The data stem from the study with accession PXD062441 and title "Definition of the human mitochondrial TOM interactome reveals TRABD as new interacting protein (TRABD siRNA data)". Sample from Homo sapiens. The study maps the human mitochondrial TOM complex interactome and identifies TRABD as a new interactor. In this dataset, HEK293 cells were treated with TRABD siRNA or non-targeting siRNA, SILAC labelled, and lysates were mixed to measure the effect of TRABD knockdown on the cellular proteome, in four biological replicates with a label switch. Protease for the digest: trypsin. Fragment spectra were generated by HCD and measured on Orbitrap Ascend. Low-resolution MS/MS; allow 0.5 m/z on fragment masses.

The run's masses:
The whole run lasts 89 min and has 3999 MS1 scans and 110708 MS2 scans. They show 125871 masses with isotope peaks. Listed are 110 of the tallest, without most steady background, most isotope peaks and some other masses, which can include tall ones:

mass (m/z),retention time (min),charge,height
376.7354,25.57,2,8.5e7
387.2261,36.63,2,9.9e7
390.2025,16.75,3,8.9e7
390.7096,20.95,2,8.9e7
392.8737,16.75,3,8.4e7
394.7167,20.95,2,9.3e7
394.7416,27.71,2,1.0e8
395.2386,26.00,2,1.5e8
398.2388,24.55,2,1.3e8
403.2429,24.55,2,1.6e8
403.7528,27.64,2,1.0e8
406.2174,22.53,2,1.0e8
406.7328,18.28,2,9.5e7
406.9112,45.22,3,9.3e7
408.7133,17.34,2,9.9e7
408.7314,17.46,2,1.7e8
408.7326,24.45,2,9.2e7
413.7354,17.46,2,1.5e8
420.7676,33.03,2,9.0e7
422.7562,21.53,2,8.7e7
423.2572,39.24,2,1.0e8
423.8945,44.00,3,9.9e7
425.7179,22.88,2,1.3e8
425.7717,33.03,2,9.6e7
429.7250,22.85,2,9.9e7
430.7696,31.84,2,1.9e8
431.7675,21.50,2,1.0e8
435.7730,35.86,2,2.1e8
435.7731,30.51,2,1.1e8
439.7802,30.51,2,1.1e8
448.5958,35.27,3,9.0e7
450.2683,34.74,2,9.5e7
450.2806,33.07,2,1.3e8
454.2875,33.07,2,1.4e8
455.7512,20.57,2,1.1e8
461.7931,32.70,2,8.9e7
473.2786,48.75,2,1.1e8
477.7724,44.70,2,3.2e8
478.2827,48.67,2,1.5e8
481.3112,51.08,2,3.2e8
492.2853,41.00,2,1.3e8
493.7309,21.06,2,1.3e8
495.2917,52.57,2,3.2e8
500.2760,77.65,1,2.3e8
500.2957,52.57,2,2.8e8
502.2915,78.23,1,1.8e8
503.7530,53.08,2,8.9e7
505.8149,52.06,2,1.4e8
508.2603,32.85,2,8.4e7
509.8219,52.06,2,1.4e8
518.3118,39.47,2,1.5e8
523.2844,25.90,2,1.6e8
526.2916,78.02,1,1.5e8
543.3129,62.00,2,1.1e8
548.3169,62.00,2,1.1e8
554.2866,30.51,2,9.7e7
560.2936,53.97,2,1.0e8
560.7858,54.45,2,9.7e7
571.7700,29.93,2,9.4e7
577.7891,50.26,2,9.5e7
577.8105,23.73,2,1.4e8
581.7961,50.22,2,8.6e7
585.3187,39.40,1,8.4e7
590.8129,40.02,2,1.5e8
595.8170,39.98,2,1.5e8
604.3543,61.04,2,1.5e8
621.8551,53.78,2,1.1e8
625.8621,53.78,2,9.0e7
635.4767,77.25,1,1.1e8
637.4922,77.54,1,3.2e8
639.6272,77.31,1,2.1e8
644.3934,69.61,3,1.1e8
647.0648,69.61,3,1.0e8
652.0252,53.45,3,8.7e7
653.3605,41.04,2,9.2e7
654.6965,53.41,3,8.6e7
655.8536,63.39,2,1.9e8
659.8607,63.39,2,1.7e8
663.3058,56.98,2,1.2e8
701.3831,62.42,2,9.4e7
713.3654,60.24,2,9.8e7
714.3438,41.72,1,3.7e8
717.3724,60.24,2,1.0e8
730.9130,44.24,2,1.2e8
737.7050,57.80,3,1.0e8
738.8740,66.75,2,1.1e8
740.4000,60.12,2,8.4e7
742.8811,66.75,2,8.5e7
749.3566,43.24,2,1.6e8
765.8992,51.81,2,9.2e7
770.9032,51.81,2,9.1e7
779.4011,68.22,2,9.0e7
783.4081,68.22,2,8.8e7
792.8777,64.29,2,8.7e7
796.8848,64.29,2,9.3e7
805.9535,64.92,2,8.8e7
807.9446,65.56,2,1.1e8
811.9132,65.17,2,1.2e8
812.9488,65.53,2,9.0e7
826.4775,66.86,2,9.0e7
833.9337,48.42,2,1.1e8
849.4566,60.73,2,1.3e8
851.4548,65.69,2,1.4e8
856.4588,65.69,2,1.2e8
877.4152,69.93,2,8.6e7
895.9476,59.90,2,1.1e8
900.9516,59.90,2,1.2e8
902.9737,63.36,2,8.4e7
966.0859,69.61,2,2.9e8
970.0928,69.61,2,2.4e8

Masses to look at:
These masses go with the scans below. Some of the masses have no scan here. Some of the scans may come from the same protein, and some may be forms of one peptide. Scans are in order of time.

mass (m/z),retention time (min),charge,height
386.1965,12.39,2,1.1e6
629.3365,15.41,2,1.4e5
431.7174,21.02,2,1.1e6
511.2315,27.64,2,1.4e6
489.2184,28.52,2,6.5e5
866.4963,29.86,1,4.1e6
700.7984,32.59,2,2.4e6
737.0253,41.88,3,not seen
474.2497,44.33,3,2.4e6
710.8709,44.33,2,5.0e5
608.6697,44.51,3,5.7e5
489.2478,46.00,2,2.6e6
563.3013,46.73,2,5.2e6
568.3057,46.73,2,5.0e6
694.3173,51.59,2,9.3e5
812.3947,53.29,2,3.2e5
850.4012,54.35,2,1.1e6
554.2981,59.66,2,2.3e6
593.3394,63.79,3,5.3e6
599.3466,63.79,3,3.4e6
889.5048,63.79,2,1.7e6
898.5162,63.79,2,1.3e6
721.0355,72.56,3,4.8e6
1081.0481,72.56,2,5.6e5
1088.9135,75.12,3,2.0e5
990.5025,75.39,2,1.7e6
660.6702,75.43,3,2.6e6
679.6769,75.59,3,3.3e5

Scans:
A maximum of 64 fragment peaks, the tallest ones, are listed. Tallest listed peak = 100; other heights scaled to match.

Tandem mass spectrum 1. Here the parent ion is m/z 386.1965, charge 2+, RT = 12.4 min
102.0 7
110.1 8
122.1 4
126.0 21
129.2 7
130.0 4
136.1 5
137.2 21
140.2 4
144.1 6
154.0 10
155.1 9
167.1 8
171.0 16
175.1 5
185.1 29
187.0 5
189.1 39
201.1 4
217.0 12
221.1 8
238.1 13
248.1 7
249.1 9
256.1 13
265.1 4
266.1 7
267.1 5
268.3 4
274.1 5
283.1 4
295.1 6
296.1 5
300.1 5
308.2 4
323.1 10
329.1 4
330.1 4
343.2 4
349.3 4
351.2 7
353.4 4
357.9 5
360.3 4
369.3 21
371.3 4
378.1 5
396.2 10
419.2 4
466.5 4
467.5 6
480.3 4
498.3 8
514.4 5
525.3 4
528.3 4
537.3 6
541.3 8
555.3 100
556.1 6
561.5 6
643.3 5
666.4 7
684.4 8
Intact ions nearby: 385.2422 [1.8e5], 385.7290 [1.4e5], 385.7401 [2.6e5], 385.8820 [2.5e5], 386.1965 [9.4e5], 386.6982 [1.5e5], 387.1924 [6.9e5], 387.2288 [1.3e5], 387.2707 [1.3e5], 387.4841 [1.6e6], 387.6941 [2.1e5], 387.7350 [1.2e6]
Potential peptides:
1. SEGEIAR(+10.01) - 0.99
Peaks accounted for: {"167.1": "y1-H2O", "185.1": "y1", "189.1": "a2", "217.0": "b2", "238.1": "y2-H2O", "256.1": "y2 or b3-H2O", "274.1": "b3", "369.3": "y3", "480.3": "y4-H2O", "537.3": "y5-H2O", "555.3": "y5", "556.1": "y5 isotope", "666.4": "y6-H2O", "684.4": "y6"}

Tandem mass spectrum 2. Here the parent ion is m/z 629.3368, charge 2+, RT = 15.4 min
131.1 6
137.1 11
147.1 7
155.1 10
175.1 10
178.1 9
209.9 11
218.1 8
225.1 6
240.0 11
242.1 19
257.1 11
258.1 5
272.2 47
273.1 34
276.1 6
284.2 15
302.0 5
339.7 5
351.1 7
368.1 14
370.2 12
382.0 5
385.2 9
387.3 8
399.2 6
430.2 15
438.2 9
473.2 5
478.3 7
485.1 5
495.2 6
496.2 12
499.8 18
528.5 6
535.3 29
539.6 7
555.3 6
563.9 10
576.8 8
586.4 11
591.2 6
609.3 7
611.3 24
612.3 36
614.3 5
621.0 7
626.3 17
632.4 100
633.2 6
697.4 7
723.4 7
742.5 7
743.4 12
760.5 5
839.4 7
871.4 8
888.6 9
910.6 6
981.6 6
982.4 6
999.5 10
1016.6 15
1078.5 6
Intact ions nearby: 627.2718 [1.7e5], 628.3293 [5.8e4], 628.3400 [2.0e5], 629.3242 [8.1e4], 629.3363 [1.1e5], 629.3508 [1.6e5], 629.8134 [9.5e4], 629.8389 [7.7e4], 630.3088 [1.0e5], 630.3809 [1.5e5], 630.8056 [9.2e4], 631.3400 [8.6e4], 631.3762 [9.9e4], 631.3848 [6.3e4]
Potential peptides:
1. IQQQQPPPGEK(+8.01) - 0.99
Peaks accounted for: {"137.1": "y1-H2O", "155.1": "y1", "225.1": "b2-NH3", "242.1": "b2", "284.2": "y2", "370.2": "b3", "438.2": "y4", "499.8": "y9-H2O++", "535.3": "y5", "563.9": "y10-H2O++", "609.3": "b5-NH3", "614.3": "y6-H2O", "626.3": "b5", "632.4": "y6", "633.2": "y6 isotope", "723.4": "b6", "742.5": "y7-H2O", "743.4": "y7-NH3", "760.5": "y7", "871.4": "y8-NH3", "888.6": "y8", "999.5": "y9-NH3", "1016.6": "y9"}

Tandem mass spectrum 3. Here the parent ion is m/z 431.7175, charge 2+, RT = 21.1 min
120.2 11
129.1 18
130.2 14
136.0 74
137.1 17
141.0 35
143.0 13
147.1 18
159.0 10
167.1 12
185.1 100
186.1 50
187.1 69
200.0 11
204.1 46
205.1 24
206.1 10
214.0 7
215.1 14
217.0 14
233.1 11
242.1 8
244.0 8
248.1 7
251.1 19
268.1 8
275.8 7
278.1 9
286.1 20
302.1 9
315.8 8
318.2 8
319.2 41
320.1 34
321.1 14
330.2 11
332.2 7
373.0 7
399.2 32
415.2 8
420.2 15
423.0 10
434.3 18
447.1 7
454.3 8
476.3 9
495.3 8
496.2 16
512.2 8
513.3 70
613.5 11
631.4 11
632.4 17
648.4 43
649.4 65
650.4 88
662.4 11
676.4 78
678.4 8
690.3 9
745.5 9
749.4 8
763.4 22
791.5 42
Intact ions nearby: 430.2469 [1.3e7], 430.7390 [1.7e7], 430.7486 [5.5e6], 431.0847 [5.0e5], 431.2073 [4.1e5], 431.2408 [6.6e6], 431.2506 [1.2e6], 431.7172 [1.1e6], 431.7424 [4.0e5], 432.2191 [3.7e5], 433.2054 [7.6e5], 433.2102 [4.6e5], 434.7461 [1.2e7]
Potential peptides:
1. ADYNLTR(+10.01) - 0.99
Peaks accounted for: {"136.0": "Y immonium", "159.0": "a2", "167.1": "y1-H2O", "185.1": "y1", "187.1": "b2", "268.1": "y2-H2O", "286.1": "y2", "332.2": "b3-H2O", "399.2": "y3", "423.0": "prec-H2O++", "447.1": "b4-NH3", "495.3": "y4-H2O", "513.3": "y4", "676.4": "y5", "678.4": "b6", "791.5": "y6"}

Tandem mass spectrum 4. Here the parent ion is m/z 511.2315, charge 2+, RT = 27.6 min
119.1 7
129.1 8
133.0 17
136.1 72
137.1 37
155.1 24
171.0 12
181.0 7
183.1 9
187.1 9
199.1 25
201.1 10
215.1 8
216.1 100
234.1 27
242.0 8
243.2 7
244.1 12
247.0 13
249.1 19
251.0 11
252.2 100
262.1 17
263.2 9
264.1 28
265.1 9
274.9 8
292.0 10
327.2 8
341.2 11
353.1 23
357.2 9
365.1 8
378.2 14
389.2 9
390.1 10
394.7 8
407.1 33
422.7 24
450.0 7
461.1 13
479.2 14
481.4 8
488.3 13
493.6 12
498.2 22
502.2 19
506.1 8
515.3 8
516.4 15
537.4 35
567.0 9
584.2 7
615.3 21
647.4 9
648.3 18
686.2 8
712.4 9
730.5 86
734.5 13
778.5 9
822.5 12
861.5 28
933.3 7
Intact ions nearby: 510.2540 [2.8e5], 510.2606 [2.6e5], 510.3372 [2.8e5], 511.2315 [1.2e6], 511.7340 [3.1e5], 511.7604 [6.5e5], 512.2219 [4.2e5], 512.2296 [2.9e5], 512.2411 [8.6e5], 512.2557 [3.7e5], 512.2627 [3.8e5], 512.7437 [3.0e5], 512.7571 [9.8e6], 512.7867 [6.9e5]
Potential peptides:
1. C(+57.02)MDVYTPK(+8.01) - 0.99
Peaks accounted for: {"133.0": "a1", "136.1": "Y immonium", "155.1": "y1", "234.1": "y2-H2O", "252.2": "y2", "264.1": "a2", "292.0": "b2", "353.1": "y3", "407.1": "b3", "498.2": "y4-H2O", "502.2": "prec-H2O++", "506.1": "b4", "516.4": "y4", "615.3": "y5", "730.5": "y6", "861.5": "y7"}

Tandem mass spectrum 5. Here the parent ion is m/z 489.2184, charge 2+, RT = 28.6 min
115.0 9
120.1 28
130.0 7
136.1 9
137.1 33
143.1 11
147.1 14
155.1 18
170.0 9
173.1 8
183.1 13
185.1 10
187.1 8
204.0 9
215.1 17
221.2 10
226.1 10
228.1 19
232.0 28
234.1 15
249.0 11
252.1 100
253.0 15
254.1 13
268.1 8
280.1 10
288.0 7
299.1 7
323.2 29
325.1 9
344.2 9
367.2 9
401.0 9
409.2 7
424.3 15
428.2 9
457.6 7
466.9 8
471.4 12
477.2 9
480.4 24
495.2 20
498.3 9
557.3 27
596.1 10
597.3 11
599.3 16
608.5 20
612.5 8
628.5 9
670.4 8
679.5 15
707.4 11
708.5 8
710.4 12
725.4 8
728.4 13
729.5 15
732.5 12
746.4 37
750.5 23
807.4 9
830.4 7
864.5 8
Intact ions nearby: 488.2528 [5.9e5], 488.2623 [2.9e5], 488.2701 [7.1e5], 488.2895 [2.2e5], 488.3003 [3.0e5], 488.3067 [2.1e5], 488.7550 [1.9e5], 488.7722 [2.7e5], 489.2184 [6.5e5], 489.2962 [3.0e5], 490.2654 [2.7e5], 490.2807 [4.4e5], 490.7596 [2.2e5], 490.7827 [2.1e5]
Potential peptides:
1. AC(+57.02)FTMDPK(+8.01) - 0.99
Peaks accounted for: {"120.1": "F immonium", "137.1": "y1-H2O", "155.1": "y1", "204.0": "a2", "232.0": "b2", "252.1": "y2", "367.2": "y3", "480.4": "prec-H2O++", "498.3": "y4", "599.3": "y5", "746.4": "y6"}

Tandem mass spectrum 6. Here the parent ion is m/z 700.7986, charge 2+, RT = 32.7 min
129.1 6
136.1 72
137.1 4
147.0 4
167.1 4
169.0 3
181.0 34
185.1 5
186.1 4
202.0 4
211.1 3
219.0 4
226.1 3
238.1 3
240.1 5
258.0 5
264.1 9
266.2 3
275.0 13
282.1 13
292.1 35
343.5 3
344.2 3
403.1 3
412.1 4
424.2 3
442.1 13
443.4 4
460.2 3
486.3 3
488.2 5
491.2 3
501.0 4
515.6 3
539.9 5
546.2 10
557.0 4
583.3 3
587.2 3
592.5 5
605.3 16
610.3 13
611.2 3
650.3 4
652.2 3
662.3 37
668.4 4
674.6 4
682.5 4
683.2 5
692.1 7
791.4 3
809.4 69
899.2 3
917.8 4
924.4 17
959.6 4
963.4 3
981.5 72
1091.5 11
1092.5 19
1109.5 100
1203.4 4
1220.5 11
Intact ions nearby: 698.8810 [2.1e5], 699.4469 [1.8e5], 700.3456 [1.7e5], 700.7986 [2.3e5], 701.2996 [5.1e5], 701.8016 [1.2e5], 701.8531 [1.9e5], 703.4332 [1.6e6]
Potential peptides:
1. YQQGDFGYC(+57.02)PR(+10.01) - 0.99
Peaks accounted for: {"167.1": "y1-H2O", "185.1": "y1", "264.1": "a2", "275.0": "b2-NH3", "282.1": "y2", "292.1": "b2", "403.1": "b3-NH3", "424.2": "y3-H2O", "442.1": "y3", "460.2": "b4-NH3", "491.2": "y8++", "546.2": "y9-H2O++", "587.2": "y4-H2O", "605.3": "y4", "610.3": "y10-H2O++", "662.3": "y5", "809.4": "y6", "924.4": "y7", "963.4": "y8-H2O", "981.5": "y8", "1091.5": "y9-H2O or a9", "1092.5": "y9-NH3", "1109.5": "y9", "1220.5": "y10-NH3"}

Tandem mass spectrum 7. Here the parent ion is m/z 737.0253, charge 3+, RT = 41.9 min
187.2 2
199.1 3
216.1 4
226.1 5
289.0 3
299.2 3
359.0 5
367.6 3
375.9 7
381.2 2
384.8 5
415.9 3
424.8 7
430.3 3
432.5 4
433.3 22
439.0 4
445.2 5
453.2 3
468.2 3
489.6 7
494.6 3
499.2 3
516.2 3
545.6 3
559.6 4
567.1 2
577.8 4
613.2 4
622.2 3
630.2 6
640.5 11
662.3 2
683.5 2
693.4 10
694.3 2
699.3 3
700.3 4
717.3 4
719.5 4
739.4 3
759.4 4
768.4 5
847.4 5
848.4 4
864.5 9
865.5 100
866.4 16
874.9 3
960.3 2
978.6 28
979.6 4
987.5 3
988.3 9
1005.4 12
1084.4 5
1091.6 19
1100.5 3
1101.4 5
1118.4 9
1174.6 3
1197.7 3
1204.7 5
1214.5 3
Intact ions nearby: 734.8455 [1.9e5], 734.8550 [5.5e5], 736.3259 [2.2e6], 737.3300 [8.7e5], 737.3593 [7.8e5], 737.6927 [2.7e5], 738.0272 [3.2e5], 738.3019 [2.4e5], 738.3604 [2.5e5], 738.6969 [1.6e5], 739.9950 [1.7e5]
Potential peptides:
1. NTNDANSC(+57.02)QIIIPQNQVNR(+10.01) - 0.99
Peaks accounted for: {"199.1": "b2-NH3", "216.1": "b2", "299.2": "y2", "381.2": "y3-NH3", "433.3": "y7++", "445.2": "b4", "499.2": "b5-NH3", "516.2": "b5", "613.2": "b6-NH3", "630.2": "b6", "640.5": "y5", "699.3": "b7-H2O", "700.3": "b7-NH3", "717.3": "b7", "768.4": "y6", "865.5": "y7", "866.4": "y7 isotope", "978.6": "y8", "979.6": "y8 isotope", "988.3": "b9-NH3 or y17-H2O++", "1005.4": "b9", "1091.6": "y9", "1100.5": "b10-H2O", "1118.4": "b10", "1204.7": "y10", "1214.5": "b11-NH3"}

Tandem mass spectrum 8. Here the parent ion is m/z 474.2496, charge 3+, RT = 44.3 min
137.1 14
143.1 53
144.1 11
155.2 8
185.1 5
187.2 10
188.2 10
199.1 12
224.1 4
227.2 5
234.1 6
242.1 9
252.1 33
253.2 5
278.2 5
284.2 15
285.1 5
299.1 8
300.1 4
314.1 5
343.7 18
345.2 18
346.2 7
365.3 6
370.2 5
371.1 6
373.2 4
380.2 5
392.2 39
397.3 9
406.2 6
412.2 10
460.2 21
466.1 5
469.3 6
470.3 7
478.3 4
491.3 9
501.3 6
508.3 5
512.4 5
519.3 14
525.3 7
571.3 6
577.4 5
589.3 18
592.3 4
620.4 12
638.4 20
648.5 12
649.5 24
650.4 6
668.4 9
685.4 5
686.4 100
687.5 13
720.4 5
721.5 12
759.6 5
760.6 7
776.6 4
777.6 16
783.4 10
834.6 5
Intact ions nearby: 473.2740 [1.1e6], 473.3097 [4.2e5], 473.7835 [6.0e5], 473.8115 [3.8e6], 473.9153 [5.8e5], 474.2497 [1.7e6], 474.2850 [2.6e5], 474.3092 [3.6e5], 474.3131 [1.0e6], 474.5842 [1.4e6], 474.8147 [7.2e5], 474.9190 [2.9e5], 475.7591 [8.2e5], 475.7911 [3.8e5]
Potential peptides:
1. FK(+8.01)IPGSPPESMGR(+10.01) - 0.99
Peaks accounted for: {"185.1": "y1", "187.2": "y3++", "199.1": "b3++", "242.1": "y2", "284.2": "b2", "343.7": "y6++", "373.2": "y3", "392.2": "y7++", "397.3": "b3", "460.2": "y4", "571.3": "y5-H2O", "589.3": "y5", "620.4": "b6-H2O", "638.4": "b6", "686.4": "y6", "687.5": "y6 isotope", "783.4": "y7"}

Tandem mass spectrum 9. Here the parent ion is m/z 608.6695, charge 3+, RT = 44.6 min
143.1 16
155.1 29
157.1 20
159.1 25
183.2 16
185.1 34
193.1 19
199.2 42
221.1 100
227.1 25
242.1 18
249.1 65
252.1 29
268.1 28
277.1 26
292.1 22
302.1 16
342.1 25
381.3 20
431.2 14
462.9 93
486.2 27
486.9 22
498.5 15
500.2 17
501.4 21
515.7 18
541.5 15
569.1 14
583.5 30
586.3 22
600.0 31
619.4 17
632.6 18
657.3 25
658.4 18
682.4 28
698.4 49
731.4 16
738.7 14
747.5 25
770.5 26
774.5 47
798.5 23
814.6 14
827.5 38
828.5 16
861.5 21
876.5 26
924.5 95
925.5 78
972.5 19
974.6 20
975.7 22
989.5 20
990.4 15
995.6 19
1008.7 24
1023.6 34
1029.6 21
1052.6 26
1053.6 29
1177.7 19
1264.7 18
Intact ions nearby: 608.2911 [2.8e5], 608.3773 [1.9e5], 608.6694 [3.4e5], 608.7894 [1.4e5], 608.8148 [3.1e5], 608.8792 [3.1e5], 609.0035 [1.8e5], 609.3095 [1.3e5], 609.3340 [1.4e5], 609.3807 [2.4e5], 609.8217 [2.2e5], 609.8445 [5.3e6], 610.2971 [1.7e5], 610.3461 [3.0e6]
Potential peptides:
1. YIAIVSTTVETK(+8.01)EPEK(+8.01) - 0.99
Peaks accounted for: {"155.1": "y1", "249.1": "a2", "277.1": "b2", "381.3": "y3", "619.4": "a6", "682.4": "y12++", "747.5": "y6", "774.5": "y14++", "876.5": "y7", "975.7": "y8", "1177.7": "y10", "1264.7": "y11"}

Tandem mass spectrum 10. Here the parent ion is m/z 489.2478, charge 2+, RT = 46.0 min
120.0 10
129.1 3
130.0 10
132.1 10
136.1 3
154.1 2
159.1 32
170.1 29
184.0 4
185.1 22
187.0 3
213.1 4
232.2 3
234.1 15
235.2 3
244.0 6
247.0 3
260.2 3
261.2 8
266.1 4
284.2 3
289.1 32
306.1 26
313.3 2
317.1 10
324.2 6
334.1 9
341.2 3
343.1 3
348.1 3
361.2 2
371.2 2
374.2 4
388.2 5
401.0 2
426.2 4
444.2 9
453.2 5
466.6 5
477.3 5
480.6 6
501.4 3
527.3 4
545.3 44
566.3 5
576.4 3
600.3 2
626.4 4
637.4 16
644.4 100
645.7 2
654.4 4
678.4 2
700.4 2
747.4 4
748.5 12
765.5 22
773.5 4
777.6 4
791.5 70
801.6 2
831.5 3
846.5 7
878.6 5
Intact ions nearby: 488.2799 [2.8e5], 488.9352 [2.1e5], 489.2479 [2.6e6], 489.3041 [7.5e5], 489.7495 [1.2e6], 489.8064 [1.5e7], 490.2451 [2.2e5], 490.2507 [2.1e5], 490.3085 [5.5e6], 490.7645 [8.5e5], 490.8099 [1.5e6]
Potential peptides:
1. WFVTC(+57.02)VR(+10.01) - 0.99
Peaks accounted for: {"120.0": "F immonium", "185.1": "y1", "266.1": "y2-H2O", "284.2": "y2", "306.1": "a2", "334.1": "b2", "426.2": "y3-H2O", "444.2": "y3", "527.3": "y4-H2O", "545.3": "y4", "626.4": "y5-H2O", "644.4": "y5", "773.5": "y6-H2O", "791.5": "y6"}

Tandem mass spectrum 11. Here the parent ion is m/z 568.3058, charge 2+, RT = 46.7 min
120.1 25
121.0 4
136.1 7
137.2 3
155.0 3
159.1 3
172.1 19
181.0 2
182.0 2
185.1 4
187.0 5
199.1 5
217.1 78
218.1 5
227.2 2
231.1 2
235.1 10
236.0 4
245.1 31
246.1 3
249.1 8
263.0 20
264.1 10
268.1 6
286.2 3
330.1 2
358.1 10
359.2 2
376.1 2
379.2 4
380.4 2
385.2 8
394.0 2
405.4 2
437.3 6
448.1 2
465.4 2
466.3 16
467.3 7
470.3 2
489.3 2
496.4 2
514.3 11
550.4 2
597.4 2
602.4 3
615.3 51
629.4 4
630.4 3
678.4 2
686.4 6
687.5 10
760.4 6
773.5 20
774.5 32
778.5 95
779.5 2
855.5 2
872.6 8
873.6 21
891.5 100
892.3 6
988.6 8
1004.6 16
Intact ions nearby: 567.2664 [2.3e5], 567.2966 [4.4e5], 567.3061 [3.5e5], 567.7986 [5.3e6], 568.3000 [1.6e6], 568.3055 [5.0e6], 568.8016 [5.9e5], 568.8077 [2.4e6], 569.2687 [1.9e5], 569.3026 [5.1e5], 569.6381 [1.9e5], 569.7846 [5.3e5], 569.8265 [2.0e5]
Potential peptides:
1. MLLYTEVTR(+10.01) - 0.99
Peaks accounted for: {"136.1": "Y immonium", "185.1": "y1", "217.1": "a2", "227.2": "b2-H2O", "245.1": "b2", "268.1": "y2-H2O", "286.2": "y2", "330.1": "a3", "358.1": "b3", "359.2": "b3 isotope", "385.2": "y3", "496.4": "y4-H2O", "514.3": "y4", "597.4": "y5-H2O", "615.3": "y5", "760.4": "y6-H2O", "778.5": "y6", "779.5": "y6 isotope", "891.5": "y7", "892.3": "y7 isotope", "1004.6": "y8"}

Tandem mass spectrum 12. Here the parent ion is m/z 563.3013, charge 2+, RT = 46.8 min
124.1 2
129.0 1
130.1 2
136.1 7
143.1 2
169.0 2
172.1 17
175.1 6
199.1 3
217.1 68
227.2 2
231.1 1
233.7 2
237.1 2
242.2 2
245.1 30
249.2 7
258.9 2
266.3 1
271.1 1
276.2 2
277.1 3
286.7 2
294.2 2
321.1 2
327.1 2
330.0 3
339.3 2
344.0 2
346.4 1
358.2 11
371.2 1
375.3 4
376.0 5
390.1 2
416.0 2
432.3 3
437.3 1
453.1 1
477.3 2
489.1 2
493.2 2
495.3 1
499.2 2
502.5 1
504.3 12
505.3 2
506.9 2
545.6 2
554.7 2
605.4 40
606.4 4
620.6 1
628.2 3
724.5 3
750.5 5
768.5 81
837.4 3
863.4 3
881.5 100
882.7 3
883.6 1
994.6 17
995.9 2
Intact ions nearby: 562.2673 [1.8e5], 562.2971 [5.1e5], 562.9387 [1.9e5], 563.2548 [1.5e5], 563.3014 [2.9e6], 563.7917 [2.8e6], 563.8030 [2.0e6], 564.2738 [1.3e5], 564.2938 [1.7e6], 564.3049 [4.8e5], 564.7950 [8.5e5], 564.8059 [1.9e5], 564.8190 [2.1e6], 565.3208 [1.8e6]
Compared with scan 11, the neutral mass is about 10.01 Da lighter. Recurring here: that scan's b2 and b3. Moved by the same mass: scan 11's y1 to 175.1, y3 to 375.3, y4 to 504.3, y5 to 605.4, y6 to 768.5.
Potential peptides:
1. MLLYTEVTR - 0.99
Peaks accounted for: {"136.1": "Y immonium", "175.1": "y1", "217.1": "a2", "245.1": "b2", "358.2": "b3", "375.3": "y3", "432.3": "y7-H2O++", "504.3": "y4", "505.3": "y4 isotope", "605.4": "y5", "606.4": "y5 isotope", "750.5": "y6-H2O", "768.5": "y6", "863.4": "y7-H2O", "881.5": "y7", "882.7": "y7 isotope", "994.6": "y8"}

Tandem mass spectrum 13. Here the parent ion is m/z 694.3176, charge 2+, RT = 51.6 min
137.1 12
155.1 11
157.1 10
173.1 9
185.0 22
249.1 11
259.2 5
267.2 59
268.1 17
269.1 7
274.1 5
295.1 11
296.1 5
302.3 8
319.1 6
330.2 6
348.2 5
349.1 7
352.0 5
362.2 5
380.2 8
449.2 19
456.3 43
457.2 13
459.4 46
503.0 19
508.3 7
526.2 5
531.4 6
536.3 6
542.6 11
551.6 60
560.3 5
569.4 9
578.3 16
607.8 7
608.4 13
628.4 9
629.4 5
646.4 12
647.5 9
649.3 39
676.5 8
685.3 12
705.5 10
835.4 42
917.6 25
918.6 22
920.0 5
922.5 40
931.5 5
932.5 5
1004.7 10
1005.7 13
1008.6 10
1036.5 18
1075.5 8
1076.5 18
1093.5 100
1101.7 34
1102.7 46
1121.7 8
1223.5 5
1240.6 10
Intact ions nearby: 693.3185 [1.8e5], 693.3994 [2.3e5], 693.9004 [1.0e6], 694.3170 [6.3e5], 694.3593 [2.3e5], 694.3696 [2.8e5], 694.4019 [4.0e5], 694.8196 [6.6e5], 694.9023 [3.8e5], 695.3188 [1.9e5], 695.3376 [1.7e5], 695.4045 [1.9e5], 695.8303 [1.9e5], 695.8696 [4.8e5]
Potential peptides:
1. FFGNSWAETYR(+10.01) - 0.99
Peaks accounted for: {"185.0": "y1", "267.2": "a2", "295.1": "b2", "330.2": "y2-H2O", "348.2": "y2", "449.2": "y3 or b4-NH3", "536.3": "b5-NH3", "560.3": "y4-H2O", "578.3": "y4", "649.3": "y5", "685.3": "prec-H2O++", "835.4": "y6", "922.5": "y7", "1036.5": "y8", "1075.5": "y9-H2O", "1076.5": "y9-NH3", "1093.5": "y9", "1223.5": "y10-NH3", "1240.6": "y10"}

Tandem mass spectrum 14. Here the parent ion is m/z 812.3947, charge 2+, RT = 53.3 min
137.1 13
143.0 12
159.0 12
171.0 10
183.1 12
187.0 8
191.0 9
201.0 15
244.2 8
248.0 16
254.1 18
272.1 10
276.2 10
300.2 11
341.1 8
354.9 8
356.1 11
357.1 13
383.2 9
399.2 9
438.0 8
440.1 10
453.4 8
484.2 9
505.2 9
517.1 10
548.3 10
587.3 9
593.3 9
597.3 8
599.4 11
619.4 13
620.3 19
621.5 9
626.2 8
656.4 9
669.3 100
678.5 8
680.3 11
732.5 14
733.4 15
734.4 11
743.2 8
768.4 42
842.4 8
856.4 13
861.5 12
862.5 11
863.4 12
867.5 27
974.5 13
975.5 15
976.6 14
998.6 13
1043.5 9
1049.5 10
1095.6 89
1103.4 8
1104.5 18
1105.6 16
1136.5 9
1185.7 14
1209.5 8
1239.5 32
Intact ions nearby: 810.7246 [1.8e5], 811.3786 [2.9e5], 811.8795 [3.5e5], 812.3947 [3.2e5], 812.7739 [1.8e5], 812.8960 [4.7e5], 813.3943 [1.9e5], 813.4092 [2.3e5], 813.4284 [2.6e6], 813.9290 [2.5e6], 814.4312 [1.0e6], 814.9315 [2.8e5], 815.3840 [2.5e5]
Potential peptides:
1. GIEDNPMVVPLC(+57.02)NR(+10.01) - 0.99
Peaks accounted for: {"171.0": "b2", "272.1": "a3", "300.2": "b3", "548.3": "y9++", "597.3": "y10-NH3++", "626.2": "b6", "669.3": "y5", "768.4": "y6", "856.4": "b8", "867.5": "y7", "998.6": "y8", "1095.6": "y9", "1209.5": "y10"}

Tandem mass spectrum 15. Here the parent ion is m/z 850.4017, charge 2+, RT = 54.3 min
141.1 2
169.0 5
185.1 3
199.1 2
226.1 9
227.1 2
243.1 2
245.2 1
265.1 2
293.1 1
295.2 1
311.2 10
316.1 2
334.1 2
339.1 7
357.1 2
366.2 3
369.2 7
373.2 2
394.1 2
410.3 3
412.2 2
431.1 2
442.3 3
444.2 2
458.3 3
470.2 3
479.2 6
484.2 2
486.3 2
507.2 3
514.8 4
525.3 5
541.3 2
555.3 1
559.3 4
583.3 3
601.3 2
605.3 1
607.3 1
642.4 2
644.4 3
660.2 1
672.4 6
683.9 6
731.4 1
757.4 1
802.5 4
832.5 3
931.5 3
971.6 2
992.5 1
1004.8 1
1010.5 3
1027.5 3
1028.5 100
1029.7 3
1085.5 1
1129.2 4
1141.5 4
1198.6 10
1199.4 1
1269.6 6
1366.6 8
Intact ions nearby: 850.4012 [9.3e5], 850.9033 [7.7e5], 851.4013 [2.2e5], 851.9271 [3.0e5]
Potential peptides:
1. ADFPAGIPEC(+57.02)GTDALR(+10.01) - 0.99
Peaks accounted for: {"169.0": "b2-H2O", "185.1": "y1", "316.1": "b3-H2O", "369.2": "y3", "514.8": "y9++", "541.3": "b6-H2O", "559.3": "b6", "642.4": "y6", "644.4": "a7", "672.4": "b7", "683.9": "y13++", "802.5": "y7", "931.5": "y8", "1010.5": "y9-H2O", "1028.5": "y9", "1029.7": "y9 isotope", "1141.5": "y10", "1198.6": "y11", "1199.4": "y11 isotope", "1269.6": "y12", "1366.6": "y13"}

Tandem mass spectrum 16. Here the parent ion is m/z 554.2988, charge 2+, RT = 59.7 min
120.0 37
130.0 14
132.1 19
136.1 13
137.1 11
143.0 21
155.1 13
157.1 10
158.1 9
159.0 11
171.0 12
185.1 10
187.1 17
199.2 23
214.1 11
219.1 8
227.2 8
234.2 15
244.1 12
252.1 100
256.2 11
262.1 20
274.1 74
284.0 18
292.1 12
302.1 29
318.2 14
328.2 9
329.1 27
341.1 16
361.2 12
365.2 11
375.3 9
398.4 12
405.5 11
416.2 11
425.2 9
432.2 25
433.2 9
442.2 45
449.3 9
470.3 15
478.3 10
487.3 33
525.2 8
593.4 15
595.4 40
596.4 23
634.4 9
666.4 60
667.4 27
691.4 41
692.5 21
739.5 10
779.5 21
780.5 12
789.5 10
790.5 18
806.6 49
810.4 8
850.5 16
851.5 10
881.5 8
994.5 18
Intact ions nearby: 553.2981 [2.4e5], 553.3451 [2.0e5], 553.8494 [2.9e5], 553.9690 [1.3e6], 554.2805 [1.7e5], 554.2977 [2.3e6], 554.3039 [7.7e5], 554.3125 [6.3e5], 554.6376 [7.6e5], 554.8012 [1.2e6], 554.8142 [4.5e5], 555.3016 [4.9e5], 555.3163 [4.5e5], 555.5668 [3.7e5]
Potential peptides:
1. DWNVDLIPK(+8.01) - 0.99
Peaks accounted for: {"155.1": "y1", "159.0": "W immonium", "234.2": "y2-H2O", "252.1": "y2", "274.1": "a2", "284.0": "b2-H2O", "302.1": "b2", "365.2": "y3", "416.2": "b3", "478.3": "y4", "593.4": "y5", "806.6": "y7"}

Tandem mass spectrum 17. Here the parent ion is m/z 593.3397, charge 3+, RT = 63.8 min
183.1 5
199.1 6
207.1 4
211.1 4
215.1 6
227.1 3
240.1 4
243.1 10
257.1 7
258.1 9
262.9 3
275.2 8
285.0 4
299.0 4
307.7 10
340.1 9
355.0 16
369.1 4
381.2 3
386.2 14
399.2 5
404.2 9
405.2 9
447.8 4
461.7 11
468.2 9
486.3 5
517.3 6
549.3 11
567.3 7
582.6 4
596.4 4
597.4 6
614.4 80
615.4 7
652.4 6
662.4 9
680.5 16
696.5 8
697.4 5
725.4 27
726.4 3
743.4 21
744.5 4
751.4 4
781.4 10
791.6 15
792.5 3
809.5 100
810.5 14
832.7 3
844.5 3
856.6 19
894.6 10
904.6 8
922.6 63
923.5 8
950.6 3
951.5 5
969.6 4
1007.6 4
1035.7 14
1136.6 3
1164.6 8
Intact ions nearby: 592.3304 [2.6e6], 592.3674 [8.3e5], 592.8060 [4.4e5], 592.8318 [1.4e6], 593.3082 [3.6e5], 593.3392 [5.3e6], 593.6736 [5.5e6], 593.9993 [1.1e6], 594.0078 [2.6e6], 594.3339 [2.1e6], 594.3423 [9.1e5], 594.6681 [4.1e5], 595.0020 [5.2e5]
Potential peptides:
1. EIRPALELLEPIEQK - 0.99
Peaks accounted for: {"215.1": "a2", "243.1": "b2", "258.1": "y2-NH3", "275.2": "y2", "307.7": "y5++", "381.2": "b3-H2O", "386.2": "y3-H2O", "399.2": "b3", "404.2": "y3", "461.7": "b8++", "468.2": "a4", "517.3": "y4", "567.3": "b5", "596.4": "y5-H2O", "614.4": "y5", "615.4": "y5 isotope", "652.4": "a6", "662.4": "b6-H2O", "680.5": "b6", "725.4": "y6-H2O", "743.4": "y6", "744.5": "y6 isotope", "791.6": "b7-H2O", "809.5": "b7", "810.5": "b7 isotope", "856.6": "y7", "904.6": "b8-H2O", "922.6": "b8", "923.5": "b8 isotope", "969.6": "y8", "1035.7": "b9", "1164.6": "b10"}

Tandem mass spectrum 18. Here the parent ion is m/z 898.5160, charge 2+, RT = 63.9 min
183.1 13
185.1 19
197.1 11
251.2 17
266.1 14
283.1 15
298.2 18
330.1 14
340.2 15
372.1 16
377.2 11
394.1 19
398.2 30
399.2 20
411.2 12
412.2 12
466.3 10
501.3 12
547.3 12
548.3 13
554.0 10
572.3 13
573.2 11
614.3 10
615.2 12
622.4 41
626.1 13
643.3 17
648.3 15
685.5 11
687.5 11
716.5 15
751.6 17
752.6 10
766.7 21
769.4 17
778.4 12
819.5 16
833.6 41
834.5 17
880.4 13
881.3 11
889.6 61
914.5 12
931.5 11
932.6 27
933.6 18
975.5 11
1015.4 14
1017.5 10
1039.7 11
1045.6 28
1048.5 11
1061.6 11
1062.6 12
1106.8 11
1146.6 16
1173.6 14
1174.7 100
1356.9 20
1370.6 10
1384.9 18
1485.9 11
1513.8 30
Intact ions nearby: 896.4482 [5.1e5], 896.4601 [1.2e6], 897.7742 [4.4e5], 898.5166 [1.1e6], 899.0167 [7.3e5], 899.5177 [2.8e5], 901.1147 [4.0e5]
Potential peptides:
1. EIR(+10.01)PALELLEPIEQK(+8.01) - 0.99
Peaks accounted for: {"283.1": "y2", "554.0": "y9++", "622.4": "y5", "819.5": "b7", "889.6": "prec-H2O++", "914.5": "b8-H2O", "932.6": "b8", "933.6": "b8 isotope", "1045.6": "b9", "1106.8": "y9", "1174.7": "b10", "1356.9": "a12", "1384.9": "b12", "1513.8": "b13"}

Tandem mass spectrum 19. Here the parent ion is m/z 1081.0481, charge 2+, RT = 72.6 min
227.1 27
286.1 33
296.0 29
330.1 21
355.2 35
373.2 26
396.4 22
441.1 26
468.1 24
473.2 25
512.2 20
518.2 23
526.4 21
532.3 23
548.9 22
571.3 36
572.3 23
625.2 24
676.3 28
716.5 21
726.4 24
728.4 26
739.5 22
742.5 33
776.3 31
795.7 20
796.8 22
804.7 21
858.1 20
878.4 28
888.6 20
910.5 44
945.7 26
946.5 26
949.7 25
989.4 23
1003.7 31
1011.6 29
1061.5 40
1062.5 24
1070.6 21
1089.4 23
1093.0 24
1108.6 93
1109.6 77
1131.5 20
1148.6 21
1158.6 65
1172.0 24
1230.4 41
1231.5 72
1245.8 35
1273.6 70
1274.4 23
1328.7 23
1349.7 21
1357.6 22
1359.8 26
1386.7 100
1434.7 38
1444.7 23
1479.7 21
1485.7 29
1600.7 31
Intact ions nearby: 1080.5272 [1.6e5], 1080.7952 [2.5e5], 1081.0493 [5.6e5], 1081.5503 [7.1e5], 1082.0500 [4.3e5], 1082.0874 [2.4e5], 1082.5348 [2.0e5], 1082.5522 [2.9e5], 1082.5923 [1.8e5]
Potential peptides:
1. FDLGQDVIDFTGHALALYR(+10.01) - 0.99
Peaks accounted for: {"532.3": "y4", "676.3": "b6", "716.5": "y6", "888.6": "b8", "910.5": "y8", "1011.6": "y9", "1158.6": "y10", "1273.6": "y11", "1274.4": "y11 isotope", "1386.7": "y12", "1485.7": "y13", "1600.7": "y14"}

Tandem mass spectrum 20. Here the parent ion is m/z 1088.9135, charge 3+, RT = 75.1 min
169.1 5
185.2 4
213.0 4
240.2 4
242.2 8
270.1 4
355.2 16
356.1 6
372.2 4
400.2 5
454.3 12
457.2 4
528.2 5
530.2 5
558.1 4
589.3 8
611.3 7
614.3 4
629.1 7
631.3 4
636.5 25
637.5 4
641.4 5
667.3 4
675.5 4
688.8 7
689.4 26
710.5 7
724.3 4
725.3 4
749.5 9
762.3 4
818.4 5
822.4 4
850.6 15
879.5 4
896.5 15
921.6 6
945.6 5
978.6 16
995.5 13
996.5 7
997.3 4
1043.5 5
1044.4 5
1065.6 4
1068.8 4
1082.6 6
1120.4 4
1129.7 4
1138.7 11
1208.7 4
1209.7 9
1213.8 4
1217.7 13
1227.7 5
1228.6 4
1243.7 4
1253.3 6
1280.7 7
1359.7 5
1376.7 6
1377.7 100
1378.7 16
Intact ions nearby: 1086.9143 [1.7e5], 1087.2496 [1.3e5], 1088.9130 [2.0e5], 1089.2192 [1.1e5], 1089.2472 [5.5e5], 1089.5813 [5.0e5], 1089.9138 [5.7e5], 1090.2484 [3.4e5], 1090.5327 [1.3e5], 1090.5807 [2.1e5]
Potential peptides:
1. AAVLVQQWVSYADTELIPAAC(+57.02)GATLPALGLR(+10.01) - 0.99
Peaks accounted for: {"185.2": "y1", "242.2": "b3", "355.2": "y3 or b4", "454.3": "b5", "636.5": "y6", "637.5": "y6 isotope", "689.4": "y14++", "710.5": "b7", "749.5": "y7", "822.4": "b15-H2O++", "850.6": "y8", "896.5": "b8", "921.6": "y9", "978.6": "y10 or b9-NH3", "995.5": "b9", "996.5": "b9 isotope", "1065.6": "b10-NH3", "1082.6": "b10", "1138.7": "y11", "1209.7": "y12", "1217.7": "a11", "1227.7": "b11-H2O", "1280.7": "y13", "1359.7": "y14-H2O", "1377.7": "y14", "1378.7": "y14 isotope"}

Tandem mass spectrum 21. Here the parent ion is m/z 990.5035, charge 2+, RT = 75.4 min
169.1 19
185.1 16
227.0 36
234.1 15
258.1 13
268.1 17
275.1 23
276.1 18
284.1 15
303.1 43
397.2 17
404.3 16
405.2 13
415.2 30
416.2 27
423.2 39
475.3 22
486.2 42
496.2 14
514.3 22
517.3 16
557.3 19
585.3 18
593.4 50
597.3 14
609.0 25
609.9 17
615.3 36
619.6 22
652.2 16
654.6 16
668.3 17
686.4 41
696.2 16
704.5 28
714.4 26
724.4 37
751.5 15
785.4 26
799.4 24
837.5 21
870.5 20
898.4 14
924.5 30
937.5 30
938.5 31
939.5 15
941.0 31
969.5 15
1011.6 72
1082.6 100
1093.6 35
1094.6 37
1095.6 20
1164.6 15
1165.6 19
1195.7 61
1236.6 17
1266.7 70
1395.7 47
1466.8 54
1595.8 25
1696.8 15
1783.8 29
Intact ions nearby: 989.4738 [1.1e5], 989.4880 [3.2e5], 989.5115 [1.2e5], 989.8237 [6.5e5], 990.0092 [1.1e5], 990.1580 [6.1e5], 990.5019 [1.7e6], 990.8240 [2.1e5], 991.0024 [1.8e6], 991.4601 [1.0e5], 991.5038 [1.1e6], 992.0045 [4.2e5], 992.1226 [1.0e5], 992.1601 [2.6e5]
Potential peptides:
1. VPSTEAEALASSLMGLFEK - 0.99
Peaks accounted for: {"169.1": "a2", "258.1": "y2-H2O", "284.1": "b3", "423.2": "y3", "486.2": "a5", "496.2": "b5-H2O", "514.3": "b5", "557.3": "a6", "585.3": "b6", "593.4": "y5", "686.4": "a7", "714.4": "b7", "724.4": "y6", "785.4": "b8", "837.5": "y7", "870.5": "a9", "898.4": "b9", "924.5": "y8", "941.0": "y18++", "969.5": "b10", "1011.6": "y9", "1082.6": "y10", "1195.7": "y11", "1266.7": "y12", "1395.7": "y13", "1466.8": "y14", "1595.8": "y15", "1696.8": "y16", "1783.8": "y17"}

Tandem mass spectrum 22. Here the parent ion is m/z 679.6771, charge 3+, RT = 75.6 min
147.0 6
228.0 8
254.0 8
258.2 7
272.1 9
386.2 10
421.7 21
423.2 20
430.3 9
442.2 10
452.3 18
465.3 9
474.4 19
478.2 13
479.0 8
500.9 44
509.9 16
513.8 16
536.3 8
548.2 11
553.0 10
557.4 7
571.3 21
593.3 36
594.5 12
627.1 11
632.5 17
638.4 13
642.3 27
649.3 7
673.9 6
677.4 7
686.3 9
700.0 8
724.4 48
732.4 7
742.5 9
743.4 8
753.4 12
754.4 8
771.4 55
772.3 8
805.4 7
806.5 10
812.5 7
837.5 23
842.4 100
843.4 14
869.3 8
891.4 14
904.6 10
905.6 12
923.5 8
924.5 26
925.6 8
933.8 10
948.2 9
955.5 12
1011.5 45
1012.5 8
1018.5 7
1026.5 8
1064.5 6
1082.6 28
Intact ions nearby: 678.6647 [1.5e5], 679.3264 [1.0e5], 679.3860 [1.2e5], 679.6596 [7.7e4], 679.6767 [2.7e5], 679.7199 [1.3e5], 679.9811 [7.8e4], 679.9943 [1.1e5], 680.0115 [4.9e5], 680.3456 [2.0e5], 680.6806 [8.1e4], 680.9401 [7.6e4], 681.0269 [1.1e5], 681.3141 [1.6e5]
Compared with scan 21, the neutral mass is about 57.02 Da heavier. The peaks in common include that scan's y3, y5, y6, y7, y8, y9 and y10. Shifted by that mass: scan 21's b5 to 571.3, b6 to 642.3, b7 to 771.4, b8 to 842.4, b9 to 955.5.
Potential peptides:
1. (+57.02)-VPSTEAEALASSLMGLFEK - 0.65
2. anything else - 0.35
Peaks accounted for: {"254.0": "b2", "258.2": "y2-H2O", "423.2": "y3", "442.2": "b4", "478.2": "b9++", "513.8": "b10++", "536.3": "y4", "548.2": "b11-H2O++", "557.4": "b11++", "571.3": "b5", "593.3": "y5", "594.5": "y5 isotope", "642.3": "b6", "673.9": "prec-H2O+++", "724.4": "y6", "742.5": "b15-H2O++", "753.4": "b7-H2O", "771.4": "b7", "772.3": "b7 isotope", "837.5": "y7", "842.4": "b8", "843.4": "b8 isotope", "924.5": "y8", "925.6": "y8 isotope", "955.5": "b9", "1011.5": "y9", "1012.5": "y9 isotope", "1026.5": "b10", "1064.5": "y10-H2O", "1082.6": "y10"}

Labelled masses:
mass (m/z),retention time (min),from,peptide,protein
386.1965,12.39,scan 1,SEGEIAR(+10.01),GDI2
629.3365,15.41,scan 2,IQQQQPPPGEK(+8.01),VARS1
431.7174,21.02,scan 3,ADYNLTR(+10.01),VARS1
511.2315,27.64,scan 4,C(+57.02)MDVYTPK(+8.01),CSNK2B
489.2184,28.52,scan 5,AC(+57.02)FTMDPK(+8.01),VARS1
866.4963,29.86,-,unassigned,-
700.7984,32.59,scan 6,YQQGDFGYC(+57.02)PR(+10.01),CSNK2B
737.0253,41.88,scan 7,NTNDANSC(+57.02)QIIIPQNQVNR(+10.01),GDI2 (or a close relative)
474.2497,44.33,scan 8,FK(+8.01)IPGSPPESMGR(+10.01),GDI2
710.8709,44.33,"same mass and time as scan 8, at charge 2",FK(+8.01)IPGSPPESMGR(+10.01),GDI2
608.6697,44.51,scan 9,YIAIVSTTVETK(+8.01)EPEK(+8.01),GDI2
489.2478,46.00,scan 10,WFVTC(+57.02)VR(+10.01),VARS1
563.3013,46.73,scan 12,MLLYTEVTR,GDI2 (or a close relative)
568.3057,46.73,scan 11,MLLYTEVTR(+10.01),GDI2 (or a close relative)
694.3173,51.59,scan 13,FFGNSWAETYR(+10.01),AKR7A2
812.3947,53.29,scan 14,GIEDNPMVVPLC(+57.02)NR(+10.01),VARS1
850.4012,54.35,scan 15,ADFPAGIPEC(+57.02)GTDALR(+10.01),VARS1
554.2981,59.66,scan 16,DWNVDLIPK(+8.01),GDI2 (or a close relative)
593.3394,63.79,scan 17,EIRPALELLEPIEQK,GDI2
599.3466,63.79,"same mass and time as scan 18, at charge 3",EIR(+10.01)PALELLEPIEQK(+8.01),GDI2
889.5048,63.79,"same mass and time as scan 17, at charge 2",EIRPALELLEPIEQK,GDI2
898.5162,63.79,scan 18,EIR(+10.01)PALELLEPIEQK(+8.01),GDI2
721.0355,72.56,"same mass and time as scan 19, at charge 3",FDLGQDVIDFTGHALALYR(+10.01),GDI2 (or a close relative)
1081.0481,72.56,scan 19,FDLGQDVIDFTGHALALYR(+10.01),GDI2 (or a close relative)
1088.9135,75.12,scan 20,AAVLVQQWVSYADTELIPAAC(+57.02)GATLPALGLR(+10.01),VARS1
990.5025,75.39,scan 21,VPSTEAEALASSLMGLFEK,GDI2
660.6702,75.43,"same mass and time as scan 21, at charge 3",VPSTEAEALASSLMGLFEK,GDI2
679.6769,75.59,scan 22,(+57.02)-VPSTEAEALASSLMGLFEK (uncertain),"GDI2, if the peptide is right"

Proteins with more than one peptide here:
- Scans 1, 7, 8, 9, 11, 12, 16, 17, 18, 19 and 21: 9 peptides of Rab GDP dissociation inhibitor beta (GDI2, P50395). These scans cover residues 56-68, 71-79, 90-98, 119-137, 175-193, 270-276, 310-328 and 349-379 of its 445 residues. 4 of the peptides could also come from a close relative. Scan 22 may belong here too.
- Scans 2, 3, 5, 10, 14, 15 and 20: 7 peptides of Valine--tRNA ligase (VARS1, P26640). These scans cover residues 92-122, 190-196, 253-263, 443-450, 652-665, 908-923 and 1123-1129 of its 1264 residues.
- Scans 4 and 6: 2 peptides of Casein kinase II subunit beta (CSNK2B, P67870). These scans cover residues 101-111 and 140-147 of its 215 residues.